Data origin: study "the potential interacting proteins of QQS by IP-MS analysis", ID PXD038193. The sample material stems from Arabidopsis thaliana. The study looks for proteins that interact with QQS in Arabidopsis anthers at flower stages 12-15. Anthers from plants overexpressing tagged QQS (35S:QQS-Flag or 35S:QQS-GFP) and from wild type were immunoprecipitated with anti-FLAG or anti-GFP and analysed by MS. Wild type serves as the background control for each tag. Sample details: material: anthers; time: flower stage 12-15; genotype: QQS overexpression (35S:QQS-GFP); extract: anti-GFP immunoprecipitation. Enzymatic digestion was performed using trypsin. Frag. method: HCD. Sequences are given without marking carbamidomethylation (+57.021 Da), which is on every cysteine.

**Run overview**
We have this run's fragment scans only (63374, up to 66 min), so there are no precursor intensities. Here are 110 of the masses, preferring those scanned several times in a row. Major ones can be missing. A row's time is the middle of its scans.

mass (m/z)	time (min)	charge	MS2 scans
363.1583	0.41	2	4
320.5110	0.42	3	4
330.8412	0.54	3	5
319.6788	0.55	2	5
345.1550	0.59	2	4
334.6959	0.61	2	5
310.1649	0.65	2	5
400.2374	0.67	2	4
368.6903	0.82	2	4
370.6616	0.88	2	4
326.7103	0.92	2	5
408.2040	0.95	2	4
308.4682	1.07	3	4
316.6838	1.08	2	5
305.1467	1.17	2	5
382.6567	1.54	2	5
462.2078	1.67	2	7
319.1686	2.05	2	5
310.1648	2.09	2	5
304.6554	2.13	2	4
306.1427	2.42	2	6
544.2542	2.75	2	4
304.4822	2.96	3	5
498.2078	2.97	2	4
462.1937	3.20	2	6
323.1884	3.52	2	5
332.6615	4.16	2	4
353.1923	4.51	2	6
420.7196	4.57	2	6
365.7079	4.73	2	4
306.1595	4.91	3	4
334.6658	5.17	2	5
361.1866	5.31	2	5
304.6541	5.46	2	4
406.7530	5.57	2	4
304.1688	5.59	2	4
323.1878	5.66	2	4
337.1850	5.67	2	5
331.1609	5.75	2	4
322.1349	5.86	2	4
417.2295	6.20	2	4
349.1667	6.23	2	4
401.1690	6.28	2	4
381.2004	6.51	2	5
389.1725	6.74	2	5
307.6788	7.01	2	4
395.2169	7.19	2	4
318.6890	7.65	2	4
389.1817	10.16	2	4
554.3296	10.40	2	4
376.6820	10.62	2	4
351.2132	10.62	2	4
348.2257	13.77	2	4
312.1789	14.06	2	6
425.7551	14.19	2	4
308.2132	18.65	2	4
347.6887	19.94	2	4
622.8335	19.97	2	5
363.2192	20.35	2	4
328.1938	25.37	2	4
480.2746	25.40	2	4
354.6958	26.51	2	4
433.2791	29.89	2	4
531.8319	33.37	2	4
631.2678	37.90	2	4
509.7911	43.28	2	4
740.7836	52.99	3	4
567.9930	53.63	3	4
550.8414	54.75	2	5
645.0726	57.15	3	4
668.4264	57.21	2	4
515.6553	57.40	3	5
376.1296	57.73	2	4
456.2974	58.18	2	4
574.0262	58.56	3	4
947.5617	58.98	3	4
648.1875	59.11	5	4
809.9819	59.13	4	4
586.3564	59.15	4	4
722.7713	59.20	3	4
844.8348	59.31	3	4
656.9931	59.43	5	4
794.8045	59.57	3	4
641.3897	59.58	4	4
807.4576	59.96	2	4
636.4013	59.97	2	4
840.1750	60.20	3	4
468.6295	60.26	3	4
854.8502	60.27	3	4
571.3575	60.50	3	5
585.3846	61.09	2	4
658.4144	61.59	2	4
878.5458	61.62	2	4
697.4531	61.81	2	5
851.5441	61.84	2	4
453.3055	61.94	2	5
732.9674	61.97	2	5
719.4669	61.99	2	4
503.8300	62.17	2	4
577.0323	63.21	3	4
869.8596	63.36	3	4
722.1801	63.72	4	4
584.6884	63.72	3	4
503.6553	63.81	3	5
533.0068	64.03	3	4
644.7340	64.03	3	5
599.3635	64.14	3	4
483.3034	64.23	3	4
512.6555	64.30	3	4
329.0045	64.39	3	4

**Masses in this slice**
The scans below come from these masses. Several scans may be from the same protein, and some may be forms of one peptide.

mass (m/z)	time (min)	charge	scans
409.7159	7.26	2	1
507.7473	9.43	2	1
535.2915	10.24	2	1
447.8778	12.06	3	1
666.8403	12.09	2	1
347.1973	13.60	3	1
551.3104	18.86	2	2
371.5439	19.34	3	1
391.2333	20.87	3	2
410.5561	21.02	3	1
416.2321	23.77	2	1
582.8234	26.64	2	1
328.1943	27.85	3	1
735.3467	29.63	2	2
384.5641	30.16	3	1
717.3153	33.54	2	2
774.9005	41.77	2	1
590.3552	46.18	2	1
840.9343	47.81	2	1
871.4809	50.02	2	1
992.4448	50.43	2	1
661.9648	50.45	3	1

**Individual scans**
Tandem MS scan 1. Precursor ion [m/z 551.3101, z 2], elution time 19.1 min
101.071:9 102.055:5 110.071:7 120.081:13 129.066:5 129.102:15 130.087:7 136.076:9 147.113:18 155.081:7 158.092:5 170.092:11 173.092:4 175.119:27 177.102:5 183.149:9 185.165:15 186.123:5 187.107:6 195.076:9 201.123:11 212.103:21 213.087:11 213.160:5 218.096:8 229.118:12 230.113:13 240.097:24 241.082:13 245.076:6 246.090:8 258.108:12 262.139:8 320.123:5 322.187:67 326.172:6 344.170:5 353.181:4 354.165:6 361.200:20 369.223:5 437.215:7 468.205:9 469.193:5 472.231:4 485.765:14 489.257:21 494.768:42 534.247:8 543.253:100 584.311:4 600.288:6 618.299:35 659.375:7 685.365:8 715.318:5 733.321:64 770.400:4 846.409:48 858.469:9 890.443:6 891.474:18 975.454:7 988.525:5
Suggested sequence: LPGTSTAIVDK (0.90)
Peaks accounted for:
  129.102 y1-H2O
  130.087 y1-NH3
  147.113 y1
  183.149 a2
  262.139 y2
  485.765 y10-H2O 2+
  494.768 y10 2+
  891.474 y9
  988.525 y10
Likely interfering peptide: QEIDEQWR/2 at m/z 552.26, with y1 175.119, b2 258.108, y2 361.200, y3 489.257, y4 618.299, y5 733.321, y6 846.409, y7 975.454

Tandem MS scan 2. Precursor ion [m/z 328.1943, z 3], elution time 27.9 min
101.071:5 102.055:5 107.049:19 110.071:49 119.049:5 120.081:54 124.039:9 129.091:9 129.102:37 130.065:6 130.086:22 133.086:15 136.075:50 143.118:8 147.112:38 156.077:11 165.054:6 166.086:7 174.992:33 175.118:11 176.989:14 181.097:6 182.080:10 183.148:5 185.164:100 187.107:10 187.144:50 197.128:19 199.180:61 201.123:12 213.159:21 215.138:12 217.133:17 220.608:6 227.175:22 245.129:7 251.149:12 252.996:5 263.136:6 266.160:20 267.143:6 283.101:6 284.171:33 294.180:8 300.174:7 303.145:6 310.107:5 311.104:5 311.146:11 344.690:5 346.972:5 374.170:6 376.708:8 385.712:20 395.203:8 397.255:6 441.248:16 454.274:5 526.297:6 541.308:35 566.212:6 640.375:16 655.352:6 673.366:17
Suggested sequence: IVPFELHK (0.99)
Peaks accounted for:
  102.055 immonium E
  110.071 immonium H
  120.081 immonium F
  129.102 y1-H2O
  130.086 y1-NH3
  147.112 y1
  185.164 a2
  213.159 b2
  266.160 y2-H2O
  267.143 y2-NH3
  284.171 y2
  374.170 internal-PFE
  376.708 y6-H2O 2+
  385.712 y6 2+
  397.255 y3
  526.297 y4
  655.352 y5-H2O
  673.366 y5

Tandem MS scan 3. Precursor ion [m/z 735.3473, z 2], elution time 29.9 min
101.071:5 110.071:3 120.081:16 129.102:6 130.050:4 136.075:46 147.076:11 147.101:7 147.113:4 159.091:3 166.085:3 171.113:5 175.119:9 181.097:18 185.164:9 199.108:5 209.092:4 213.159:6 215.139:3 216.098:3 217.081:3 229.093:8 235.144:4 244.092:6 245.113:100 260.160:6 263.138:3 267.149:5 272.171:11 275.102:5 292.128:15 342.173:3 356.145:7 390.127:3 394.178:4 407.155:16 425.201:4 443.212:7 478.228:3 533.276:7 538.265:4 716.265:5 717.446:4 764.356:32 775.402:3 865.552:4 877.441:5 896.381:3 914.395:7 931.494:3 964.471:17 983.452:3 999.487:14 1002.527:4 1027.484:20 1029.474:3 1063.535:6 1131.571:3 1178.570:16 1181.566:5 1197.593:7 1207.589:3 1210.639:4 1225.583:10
Suggested sequence: YQDVSIPEAYER (0.99)
Peaks accounted for:
  101.071 immonium Q
  136.075 immonium Y
  175.119 y1
  275.102 b2-NH3
  292.128 b2
  390.127 b3-NH3
  407.155 b3
  538.265 y4
  764.356 y6
  877.441 y7
  964.471 y8
  1063.535 y9
  1178.570 y10

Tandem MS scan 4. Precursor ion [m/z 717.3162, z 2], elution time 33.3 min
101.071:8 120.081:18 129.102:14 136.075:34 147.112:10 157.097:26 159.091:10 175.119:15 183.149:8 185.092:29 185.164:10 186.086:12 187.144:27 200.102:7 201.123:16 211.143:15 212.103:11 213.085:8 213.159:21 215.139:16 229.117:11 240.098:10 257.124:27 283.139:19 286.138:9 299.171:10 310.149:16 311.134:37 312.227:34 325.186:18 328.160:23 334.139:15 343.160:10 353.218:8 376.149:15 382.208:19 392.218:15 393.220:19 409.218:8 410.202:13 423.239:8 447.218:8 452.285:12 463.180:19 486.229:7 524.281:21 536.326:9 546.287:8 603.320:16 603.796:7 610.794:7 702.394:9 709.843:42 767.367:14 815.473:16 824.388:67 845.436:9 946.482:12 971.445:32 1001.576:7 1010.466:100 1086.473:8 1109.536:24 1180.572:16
Suggested sequence: SPYDPSSGDFSFK (0.90)
Peaks accounted for:
  120.081 immonium F
  129.102 y1-H2O
  136.075 immonium Y
  147.112 y1
  157.097 a2
  185.092 b2
  463.180 b4
  486.229 y9 2+
  971.445 y9
  1086.473 y10

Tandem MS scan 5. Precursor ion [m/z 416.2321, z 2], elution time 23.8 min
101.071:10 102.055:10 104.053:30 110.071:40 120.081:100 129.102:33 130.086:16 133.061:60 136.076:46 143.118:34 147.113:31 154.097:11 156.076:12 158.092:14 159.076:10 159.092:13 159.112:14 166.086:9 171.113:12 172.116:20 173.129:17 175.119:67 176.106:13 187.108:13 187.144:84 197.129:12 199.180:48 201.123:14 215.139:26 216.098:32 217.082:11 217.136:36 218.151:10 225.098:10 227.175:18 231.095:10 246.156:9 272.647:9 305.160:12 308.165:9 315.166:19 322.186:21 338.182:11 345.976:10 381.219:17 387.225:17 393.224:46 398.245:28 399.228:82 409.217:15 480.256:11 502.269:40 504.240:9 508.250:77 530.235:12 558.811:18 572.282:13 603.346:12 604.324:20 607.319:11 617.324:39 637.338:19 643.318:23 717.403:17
Suggested sequence: LTLEEAR (0.35); alternatively something unlisted (0.65)
Peaks accounted for:
  102.055 immonium E
  158.092 y1-NH3
  175.119 y1
  187.144 a2
  197.129 b2-H2O
  215.139 b2
  246.156 y2
  504.240 y4
  617.324 y5

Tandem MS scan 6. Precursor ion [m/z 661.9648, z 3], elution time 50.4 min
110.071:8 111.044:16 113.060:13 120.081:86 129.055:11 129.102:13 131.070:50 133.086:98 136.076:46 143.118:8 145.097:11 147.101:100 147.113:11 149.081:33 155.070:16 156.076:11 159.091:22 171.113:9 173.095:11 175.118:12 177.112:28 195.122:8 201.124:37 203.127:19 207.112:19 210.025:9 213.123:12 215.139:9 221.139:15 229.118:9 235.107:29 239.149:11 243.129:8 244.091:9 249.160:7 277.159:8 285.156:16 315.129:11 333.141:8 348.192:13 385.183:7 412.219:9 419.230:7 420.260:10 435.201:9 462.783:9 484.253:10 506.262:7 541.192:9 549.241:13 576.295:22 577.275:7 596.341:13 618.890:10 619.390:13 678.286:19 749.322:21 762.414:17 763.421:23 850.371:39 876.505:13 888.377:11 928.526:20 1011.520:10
Suggested sequence: YAIYDFDFVTAENCQK (0.99)
Peaks accounted for:
  120.081 immonium F
  129.102 y1-H2O
  136.076 immonium Y
  147.113 y1
  207.112 a2
  235.107 b2
  315.129 internal-AEN
  348.192 b3
  419.230 internal-FVTA
  435.201 y3
  541.192 internal-YDFD
  549.241 y4
  678.286 y5
  749.322 y6
  850.371 y7
  888.377 b7

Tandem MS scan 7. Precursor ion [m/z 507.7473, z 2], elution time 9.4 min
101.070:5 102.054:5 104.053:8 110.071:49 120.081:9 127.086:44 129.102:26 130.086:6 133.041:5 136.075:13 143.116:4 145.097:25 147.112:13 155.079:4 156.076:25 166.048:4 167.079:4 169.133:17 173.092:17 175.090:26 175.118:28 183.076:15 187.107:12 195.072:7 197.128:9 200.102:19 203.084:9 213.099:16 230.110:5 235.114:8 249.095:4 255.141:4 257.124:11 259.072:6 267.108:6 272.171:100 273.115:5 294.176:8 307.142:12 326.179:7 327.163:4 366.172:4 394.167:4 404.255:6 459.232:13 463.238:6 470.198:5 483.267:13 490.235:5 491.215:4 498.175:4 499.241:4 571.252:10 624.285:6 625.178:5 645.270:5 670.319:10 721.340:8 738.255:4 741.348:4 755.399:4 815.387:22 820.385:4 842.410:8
Suggested sequence: TATAVTYCK (0.90)
Peaks accounted for:
  129.102 y1-H2O
  130.086 y1-NH3
  133.041 immonium C(cam)
  136.075 immonium Y
  145.097 a2
  147.112 y1
  155.079 b2-H2O
  173.092 b2
  307.142 y2
  327.163 b4-H2O
  571.252 y4
  670.319 y5
  842.410 y7

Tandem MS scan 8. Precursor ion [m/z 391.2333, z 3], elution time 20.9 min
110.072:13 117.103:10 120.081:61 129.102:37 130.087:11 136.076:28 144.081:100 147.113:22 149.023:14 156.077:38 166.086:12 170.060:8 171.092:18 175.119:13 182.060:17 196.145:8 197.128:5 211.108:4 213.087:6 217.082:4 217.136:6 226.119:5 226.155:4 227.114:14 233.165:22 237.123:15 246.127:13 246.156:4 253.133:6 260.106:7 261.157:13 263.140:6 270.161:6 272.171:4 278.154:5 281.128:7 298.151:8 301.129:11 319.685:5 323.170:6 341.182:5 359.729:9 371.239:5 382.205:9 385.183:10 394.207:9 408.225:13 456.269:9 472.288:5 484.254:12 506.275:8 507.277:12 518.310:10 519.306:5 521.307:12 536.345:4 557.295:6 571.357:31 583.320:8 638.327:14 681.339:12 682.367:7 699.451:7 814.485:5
Suggested sequence: IFPDKPVTVR (0.75); alternatively something unlisted (0.25)
Peaks accounted for:
  120.081 immonium F
  175.119 y1
  233.165 a2
  261.157 b2
  341.182 b6-NH3 2+
  456.269 y8 2+
  571.357 y5
  583.320 b5-H2O
  699.451 y6
  814.485 y7

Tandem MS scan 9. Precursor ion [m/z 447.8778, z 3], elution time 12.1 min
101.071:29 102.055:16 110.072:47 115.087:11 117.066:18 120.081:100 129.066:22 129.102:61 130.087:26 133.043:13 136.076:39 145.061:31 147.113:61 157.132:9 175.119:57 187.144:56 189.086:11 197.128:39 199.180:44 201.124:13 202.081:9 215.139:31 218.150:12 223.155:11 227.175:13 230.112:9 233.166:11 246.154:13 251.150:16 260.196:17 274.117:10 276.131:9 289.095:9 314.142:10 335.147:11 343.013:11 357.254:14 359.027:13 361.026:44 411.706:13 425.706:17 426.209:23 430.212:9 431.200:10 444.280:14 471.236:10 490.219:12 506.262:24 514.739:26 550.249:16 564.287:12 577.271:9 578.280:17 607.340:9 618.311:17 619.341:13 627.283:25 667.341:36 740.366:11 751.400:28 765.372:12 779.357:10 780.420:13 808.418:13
Suggested sequence: ELACQIHDEAR (0.99)
Peaks accounted for:
  101.071 immonium Q
  102.055 a1
  110.072 immonium H
  133.043 immonium C(cam)
  175.119 y1
  215.139 a2
  246.154 y2
  314.142 y5 2+
  425.706 y7-H2O 2+
  426.209 y7-NH3 2+
  490.219 y4
  514.739 y8 2+
  550.249 y9 2+
  627.283 y5
  740.366 y6

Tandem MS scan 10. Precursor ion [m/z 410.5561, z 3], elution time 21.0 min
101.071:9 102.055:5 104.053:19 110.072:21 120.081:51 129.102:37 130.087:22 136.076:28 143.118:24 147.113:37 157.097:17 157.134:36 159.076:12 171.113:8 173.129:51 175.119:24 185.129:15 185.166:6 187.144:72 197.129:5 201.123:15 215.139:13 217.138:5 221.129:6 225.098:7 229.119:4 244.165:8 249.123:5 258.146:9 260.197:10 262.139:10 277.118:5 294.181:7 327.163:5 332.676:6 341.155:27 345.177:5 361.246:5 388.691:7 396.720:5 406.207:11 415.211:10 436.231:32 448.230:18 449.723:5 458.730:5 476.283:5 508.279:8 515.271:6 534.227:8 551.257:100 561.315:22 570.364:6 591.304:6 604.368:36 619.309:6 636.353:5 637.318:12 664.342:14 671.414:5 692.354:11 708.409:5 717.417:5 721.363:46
Suggested sequence: SLLSHTDLSTR (0.99)
Peaks accounted for:
  110.072 immonium H
  173.129 a2
  175.119 y1
  201.123 b2
  406.207 y7-H2O 2+
  415.211 y7 2+
  449.723 y8-H2O 2+
  458.730 y8 2+
  476.283 y4
  515.271 y9 2+
  591.304 y5
  692.354 y6

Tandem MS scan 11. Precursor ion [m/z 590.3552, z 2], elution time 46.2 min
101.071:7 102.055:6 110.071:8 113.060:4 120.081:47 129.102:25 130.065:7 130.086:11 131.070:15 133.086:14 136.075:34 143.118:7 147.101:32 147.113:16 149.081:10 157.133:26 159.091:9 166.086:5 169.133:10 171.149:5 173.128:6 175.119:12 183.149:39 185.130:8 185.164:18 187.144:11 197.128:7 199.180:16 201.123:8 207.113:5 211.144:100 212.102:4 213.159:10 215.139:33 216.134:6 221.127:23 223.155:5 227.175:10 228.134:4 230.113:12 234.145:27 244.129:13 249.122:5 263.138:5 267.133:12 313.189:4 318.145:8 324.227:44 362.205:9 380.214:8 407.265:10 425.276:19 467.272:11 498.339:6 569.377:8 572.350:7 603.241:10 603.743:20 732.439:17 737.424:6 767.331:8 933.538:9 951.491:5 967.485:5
Suggested sequence: none found

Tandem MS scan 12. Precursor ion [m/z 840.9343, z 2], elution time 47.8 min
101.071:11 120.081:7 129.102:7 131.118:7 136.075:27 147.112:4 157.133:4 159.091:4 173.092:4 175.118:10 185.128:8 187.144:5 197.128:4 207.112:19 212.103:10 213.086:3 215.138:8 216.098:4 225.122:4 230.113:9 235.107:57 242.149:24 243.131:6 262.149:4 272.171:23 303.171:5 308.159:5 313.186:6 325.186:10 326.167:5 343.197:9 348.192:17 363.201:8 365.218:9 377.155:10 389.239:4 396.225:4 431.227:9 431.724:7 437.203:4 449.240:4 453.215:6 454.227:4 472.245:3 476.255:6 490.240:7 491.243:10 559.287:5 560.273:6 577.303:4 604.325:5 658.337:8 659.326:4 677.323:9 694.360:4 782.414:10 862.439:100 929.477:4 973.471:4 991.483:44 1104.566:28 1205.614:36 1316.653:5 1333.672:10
Suggested sequence: YALQTLEPAW[Dioxidation]ITSR (0.85); alternatively something unlisted (0.15)
Peaks accounted for:
  101.071 immonium Q
  136.075 immonium Y
  157.133 internal-AL-CO
  159.091 immonium W
  175.118 y1
  185.128 internal-AL
  187.144 internal-TL-CO
  197.128 internal-TL-H2O
  207.112 a2
  212.103 internal-QT-H2O
  215.138 internal-TL
  230.113 internal-QT
  235.107 b2
  242.149 internal-LQ
  262.149 y2
  313.186 internal-ALQ
  325.186 internal-LQT-H2O
  343.197 internal-LQT
  348.192 b3
  363.201 y3
  431.724 y7 2+
  559.287 b5-H2O
  560.273 b5-NH3
  658.337 y11-H2O 2+
  677.323 y5-NH3
  862.439 y7
  973.471 y8-H2O
  991.483 y8
  1104.566 y9
  1205.614 y10
  1316.653 y11-NH3
  1333.672 y11

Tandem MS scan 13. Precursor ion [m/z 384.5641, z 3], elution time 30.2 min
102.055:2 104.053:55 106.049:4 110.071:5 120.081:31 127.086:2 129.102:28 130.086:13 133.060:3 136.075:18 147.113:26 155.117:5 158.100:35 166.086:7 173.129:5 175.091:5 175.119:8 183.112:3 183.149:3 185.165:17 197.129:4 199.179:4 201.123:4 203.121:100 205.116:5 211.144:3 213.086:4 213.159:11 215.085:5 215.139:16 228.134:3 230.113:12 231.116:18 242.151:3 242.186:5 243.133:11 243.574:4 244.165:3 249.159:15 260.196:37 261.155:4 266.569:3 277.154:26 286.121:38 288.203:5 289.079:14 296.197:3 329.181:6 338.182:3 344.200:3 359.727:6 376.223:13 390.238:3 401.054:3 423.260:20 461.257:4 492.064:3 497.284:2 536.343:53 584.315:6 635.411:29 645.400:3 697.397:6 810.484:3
Suggested sequence: VLEILSHVNK (0.90)
Peaks accounted for:
  102.055 immonium E
  110.071 immonium H
  129.102 y1-H2O
  130.086 y1-NH3
  147.113 y1
  185.165 a2
  213.159 b2
  261.155 y2
  461.257 y8-H2O 2+
  497.284 y4
  584.315 y5
  697.397 y6
  810.484 y7

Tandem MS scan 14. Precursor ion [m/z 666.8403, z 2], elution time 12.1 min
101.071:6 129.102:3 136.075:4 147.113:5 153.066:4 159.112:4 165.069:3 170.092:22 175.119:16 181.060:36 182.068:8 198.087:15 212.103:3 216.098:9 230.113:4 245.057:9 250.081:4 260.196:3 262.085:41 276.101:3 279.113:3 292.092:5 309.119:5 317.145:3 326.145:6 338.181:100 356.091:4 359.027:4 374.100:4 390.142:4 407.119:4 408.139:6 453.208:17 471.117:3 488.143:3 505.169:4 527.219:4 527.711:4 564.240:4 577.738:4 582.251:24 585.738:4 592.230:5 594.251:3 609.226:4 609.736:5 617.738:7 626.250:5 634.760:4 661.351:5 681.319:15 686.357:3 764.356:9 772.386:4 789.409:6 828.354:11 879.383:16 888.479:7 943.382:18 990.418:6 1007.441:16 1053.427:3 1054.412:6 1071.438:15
Suggested sequence: TNTQVQAASDAVK (0.90)
Peaks accounted for:
  101.071 immonium Q
  129.102 y1-H2O
  147.113 y1
  198.087 b2-H2O
  216.098 b2
  317.145 b3
  661.351 y7
  772.386 y8-NH3
  789.409 y8
  888.479 y9

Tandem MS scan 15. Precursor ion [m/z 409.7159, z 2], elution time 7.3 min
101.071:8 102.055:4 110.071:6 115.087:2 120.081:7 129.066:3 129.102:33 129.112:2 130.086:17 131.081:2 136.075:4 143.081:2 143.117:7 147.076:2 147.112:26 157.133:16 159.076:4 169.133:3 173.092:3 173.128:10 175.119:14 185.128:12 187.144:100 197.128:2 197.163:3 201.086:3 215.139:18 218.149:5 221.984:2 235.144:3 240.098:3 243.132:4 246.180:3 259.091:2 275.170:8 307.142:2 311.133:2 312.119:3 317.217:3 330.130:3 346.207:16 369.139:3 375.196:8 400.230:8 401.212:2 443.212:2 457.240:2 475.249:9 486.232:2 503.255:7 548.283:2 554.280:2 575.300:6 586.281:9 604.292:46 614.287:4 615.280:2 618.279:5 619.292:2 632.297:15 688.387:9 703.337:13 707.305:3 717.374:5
Suggested sequence: TLEEAGAK (0.99)
Peaks accounted for:
  101.071 internal-AG-CO
  102.055 immonium E
  129.066 internal-AG
  129.102 y1-H2O
  130.086 y1-NH3
  147.112 y1
  173.092 internal-EA-CO
  187.144 a2
  197.128 b2-H2O
  201.086 internal-EA
  215.139 b2
  218.149 y2
  243.132 internal-LE
  259.091 internal-EE
  275.170 y3
  312.119 internal-EEA-H2O
  330.130 internal-EEA
  346.207 y4
  443.212 internal-LEEA
  457.240 y5-H2O
  475.249 y5
  586.281 y6-H2O
  604.292 y6
  717.374 y7

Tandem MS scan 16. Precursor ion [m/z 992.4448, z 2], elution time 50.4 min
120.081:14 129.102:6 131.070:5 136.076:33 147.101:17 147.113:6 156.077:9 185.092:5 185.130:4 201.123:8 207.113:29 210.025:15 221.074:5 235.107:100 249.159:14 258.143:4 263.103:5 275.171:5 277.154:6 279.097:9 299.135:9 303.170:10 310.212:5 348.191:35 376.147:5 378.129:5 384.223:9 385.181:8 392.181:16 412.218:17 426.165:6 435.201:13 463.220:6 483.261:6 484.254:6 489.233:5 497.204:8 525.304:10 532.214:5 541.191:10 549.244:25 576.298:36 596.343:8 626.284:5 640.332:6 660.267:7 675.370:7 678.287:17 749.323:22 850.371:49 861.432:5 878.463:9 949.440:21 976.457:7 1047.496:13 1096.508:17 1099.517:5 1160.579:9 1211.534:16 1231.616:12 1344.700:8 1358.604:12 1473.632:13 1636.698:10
Same neutral mass as scan 6, in a different charge state and at about the same time. Shared peaks include that scan's b2, b3, y1, y3, y4, y5, y6 and y7.
Suggested sequence: YAIYDFDFVTAENCQK (0.99)
Peaks accounted for:
  120.081 immonium F
  129.102 y1-H2O
  136.076 immonium Y
  147.113 y1
  185.130 internal-AI
  201.123 internal-VT
  207.113 a2
  235.107 b2
  249.159 internal-IY-CO
  258.143 y2-NH3
  263.103 internal-DF
  275.171 y2
  277.154 internal-IY
  279.097 internal-YD
  348.191 b3
  378.129 internal-DFD
  392.181 internal-IYD
  426.165 internal-YDF
  435.201 y3
  463.220 internal-AIYD
  532.214 y4-NH3
  541.191 internal-YDFD
  549.244 y4
  626.284 b5
  678.287 y5
  749.323 y6
  850.371 y7
  949.440 y8
  1096.508 y9
  1211.534 y10
  1358.604 y11
  1473.632 y12
  1636.698 y13

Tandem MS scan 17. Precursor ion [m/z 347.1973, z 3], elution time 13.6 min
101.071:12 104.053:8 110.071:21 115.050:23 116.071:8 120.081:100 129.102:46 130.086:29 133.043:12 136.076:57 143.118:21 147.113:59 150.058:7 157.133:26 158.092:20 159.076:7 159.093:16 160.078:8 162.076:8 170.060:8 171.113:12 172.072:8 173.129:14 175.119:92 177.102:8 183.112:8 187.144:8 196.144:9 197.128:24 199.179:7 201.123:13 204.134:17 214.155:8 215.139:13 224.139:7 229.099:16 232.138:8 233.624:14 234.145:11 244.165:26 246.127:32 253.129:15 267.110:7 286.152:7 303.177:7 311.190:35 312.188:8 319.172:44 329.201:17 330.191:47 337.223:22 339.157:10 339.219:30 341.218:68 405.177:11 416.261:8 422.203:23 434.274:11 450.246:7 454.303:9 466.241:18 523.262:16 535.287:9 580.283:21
Suggested sequence: AILEHEISK (0.80); alternatively something unlisted (0.20)
Peaks accounted for:
  110.071 immonium H
  129.102 y1-H2O
  130.086 y1-NH3
  147.113 y1
  157.133 a2
  234.145 y2

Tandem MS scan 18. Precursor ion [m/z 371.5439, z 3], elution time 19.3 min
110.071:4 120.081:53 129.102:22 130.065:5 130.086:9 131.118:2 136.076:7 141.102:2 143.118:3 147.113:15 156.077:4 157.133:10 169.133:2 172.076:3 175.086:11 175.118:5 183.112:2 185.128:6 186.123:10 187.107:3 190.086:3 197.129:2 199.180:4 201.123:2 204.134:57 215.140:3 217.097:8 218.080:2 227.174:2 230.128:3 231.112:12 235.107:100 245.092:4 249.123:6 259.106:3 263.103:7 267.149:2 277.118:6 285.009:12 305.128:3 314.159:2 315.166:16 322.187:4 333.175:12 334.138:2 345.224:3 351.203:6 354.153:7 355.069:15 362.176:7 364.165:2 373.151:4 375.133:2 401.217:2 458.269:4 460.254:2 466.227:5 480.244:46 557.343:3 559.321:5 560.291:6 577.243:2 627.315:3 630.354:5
Suggested sequence: LLECIHTVK (0.75); alternatively something unlisted (0.25)
Peaks accounted for:
  110.071 immonium H
  129.102 y1-H2O
  130.086 y1-NH3
  147.113 y1
  199.180 a2
  227.174 b2

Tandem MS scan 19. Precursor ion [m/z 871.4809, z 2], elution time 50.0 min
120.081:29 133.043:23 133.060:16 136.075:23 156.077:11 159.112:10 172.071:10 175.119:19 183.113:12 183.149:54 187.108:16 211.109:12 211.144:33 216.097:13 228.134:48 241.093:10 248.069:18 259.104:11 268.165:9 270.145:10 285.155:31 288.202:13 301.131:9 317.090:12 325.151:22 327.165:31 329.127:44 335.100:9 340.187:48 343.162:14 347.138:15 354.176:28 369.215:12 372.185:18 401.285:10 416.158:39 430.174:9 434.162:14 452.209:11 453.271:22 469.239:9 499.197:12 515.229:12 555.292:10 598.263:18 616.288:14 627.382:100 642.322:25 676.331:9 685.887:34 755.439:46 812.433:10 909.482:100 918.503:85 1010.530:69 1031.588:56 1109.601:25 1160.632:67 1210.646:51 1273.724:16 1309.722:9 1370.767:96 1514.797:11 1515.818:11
Suggested sequence: LNGSPIELYQPEILR (0.99)
Peaks accounted for:
  136.075 immonium Y
  172.071 internal-NG
  175.119 y1
  183.149 internal-PI-CO
  211.109 b2-NH3
  211.144 internal-PI
  228.134 b2
  241.093 internal-NGS-H2O
  259.104 internal-NGS
  285.155 b3
  288.202 y2
  340.187 internal-PIE
  354.176 b4-H2O
  372.185 b4
  401.285 y3
  452.209 b5-NH3
  453.271 internal-PIEL
  469.239 b5
  627.382 y5
  685.887 y11 2+
  755.439 y6
  918.503 y7
  1031.588 y8
  1160.632 y9
  1273.724 y10
  1370.767 y11
Likely interfering peptide: VSCSVTVTPGISNFFK/2 at m/z 871.94, with b2 187.108, b3 347.138, y4 555.292, y5 642.322, y7 812.433, y8 909.482, y9 1010.530, y10 1109.601, y11 1210.646

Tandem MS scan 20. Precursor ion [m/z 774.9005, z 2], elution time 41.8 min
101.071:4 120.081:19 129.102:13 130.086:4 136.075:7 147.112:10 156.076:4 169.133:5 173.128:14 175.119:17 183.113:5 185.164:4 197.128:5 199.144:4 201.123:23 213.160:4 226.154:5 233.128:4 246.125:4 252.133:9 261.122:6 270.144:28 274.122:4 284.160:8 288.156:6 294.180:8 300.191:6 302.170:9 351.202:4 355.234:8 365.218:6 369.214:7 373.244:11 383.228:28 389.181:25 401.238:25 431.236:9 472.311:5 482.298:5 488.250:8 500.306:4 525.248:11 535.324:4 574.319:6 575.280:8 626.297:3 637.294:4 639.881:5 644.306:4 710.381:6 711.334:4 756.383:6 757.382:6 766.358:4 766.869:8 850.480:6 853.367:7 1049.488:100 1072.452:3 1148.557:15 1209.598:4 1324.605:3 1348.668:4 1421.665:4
Suggested sequence: VTSIVPVSEFAEDR (0.99)
Peaks accounted for:
  120.081 immonium F
  169.133 internal-VP-CO
  173.128 a2
  175.119 y1
  183.113 b2-H2O
  185.164 internal-IV-CO
  197.128 internal-VP
  201.123 b2
  213.160 internal-IV
  270.144 b3-H2O
  284.160 internal-PVS
  288.156 b3
  300.191 internal-SIV
  302.170 internal-TSI
  373.244 a4
  383.228 b4-H2O
  401.238 b4
  472.311 a5
  482.298 b5-H2O
  500.306 b5
  525.248 y9 2+
  637.294 y5
  853.367 y7
  1049.488 y9
  1148.557 y10
  1348.668 y12
Likely interfering peptide: KPDDDEPFAGLAFK/2 at m/z 775.38, with y1 147.112, b2 226.154, y2 294.180, y3 365.218, y5 535.324, y8 850.480, b10 1072.452, y12 1324.605, y13 1421.665

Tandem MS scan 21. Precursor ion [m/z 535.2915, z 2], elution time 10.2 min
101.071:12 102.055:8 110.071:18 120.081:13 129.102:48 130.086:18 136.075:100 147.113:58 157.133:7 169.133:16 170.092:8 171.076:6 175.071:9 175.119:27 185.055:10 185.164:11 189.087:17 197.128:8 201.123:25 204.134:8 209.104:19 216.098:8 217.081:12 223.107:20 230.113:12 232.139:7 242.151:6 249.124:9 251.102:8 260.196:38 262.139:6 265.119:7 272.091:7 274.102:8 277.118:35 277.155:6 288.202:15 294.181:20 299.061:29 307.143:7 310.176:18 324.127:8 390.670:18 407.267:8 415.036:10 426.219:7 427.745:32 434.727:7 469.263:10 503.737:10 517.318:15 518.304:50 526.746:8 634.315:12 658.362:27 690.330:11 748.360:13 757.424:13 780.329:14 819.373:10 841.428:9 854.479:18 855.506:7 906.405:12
Suggested sequence: GGTPVNQQIR (0.80); alternatively something unlisted (0.20)
Peaks accounted for:
  101.071 immonium Q
  175.119 y1
  216.098 b3
  288.202 y2
  427.745 y7 2+
  469.263 y8-H2O 2+
  658.362 y5
  757.424 y6
  854.479 y7

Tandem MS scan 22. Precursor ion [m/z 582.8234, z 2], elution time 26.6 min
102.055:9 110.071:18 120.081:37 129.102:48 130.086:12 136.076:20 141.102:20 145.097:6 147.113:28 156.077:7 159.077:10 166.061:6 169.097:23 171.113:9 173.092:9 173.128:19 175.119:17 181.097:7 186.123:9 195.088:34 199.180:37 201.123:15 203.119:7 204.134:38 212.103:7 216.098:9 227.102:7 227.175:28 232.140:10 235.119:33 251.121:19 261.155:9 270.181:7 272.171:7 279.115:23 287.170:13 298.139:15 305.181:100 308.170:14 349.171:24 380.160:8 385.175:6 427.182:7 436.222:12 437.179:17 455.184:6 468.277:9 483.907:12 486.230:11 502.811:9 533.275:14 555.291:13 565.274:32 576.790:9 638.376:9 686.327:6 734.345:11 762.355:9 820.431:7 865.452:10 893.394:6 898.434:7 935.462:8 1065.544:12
Suggested sequence: LSVNTQLYAR (0.35); alternatively IGLVFNPYGGK (0.10); alternatively something unlisted (0.55)
Peaks accounted for (first sequence):
  136.076 immonium Y
  173.128 a2
  175.119 y1
  201.123 b2
  865.452 y7

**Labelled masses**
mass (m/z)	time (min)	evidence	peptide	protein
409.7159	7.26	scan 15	TLEEAGAK	RPL12A (or a close relative)
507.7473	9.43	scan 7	TATAVTYCK	RPS16B
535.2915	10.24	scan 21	GGTPVNQQIR (uncertain)	RH52, if the peptide is right
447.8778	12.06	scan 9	ELACQIHDEAR	RH52
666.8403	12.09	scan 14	TNTQVQAASDAVK	ARM repeat superfamily protein (F4IVJ8)
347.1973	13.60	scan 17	AILEHEISK (uncertain)	G6PD5, if the peptide is right
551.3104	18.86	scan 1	LPGTSTAIVDK	non-specific serine/threonine protein kinase (A0A5S9XBI8)
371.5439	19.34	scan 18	LLECIHTVK (uncertain)	ARM repeat superfamily protein (F4IVJ8), if the peptide is right
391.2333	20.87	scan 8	IFPDKPVTVR (uncertain)	rpl16, if the peptide is right
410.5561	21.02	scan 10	SLLSHTDLSTR	ARM repeat superfamily protein (F4IVJ8)
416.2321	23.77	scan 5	LTLEEAR (only a guess)	RPL12A (or a close relative), if the peptide is right
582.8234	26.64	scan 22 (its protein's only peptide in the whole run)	LSVNTQLYAR (only a guess)	DIM1A, if the peptide is right (rests on one peptide)
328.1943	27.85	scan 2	IVPFELHK	GYRA
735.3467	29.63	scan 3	YQDVSIPEAYER	G6PD5
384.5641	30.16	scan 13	VLEILSHVNK	ARM repeat superfamily protein (F4IVJ8)
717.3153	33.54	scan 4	SPYDPSSGDFSFK	non-specific serine/threonine protein kinase (A0A5S9XBI8)
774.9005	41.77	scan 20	VTSIVPVSEFAEDR	GYRA
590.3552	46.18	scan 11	no label	-
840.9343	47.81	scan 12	YALQTLEPAW[Dioxidation]ITSR	rpl16 (or a close relative)
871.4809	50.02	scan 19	LNGSPIELYQPEILR	RPS16B
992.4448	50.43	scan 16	YAIYDFDFVTAENCQK	ADF4 (or a close relative)
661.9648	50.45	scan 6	YAIYDFDFVTAENCQK	ADF4 (or a close relative)

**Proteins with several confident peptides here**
- Scans 1 and 4: 2 peptides of non-specific serine/threonine protein kinase (C24_LOCUS12355, A0A5S9XBI8). These scans cover residues 193-205 and 371-381 of its 441 residues.
- Scans 2 and 20: 2 peptides of DNA gyrase subunit A, chloroplastic/mitochondrial (GYRA, Q9CAF6). These scans cover residues 101-108 and 693-706 of its 950 residues.
- Scans 7 and 19: 2 peptides of Small ribosomal subunit protein uS9y (RPS16B, Q9M8X9). These scans cover residues 18-26 and 34-48 of its 146 residues.
- Scans 10, 13 and 14: 3 peptides of ARM repeat superfamily protein (At2g26780, F4IVJ8). These scans cover residues 63-72, 667-677 and 1639-1651 of its 1826 residues. Scan 18 may belong here too.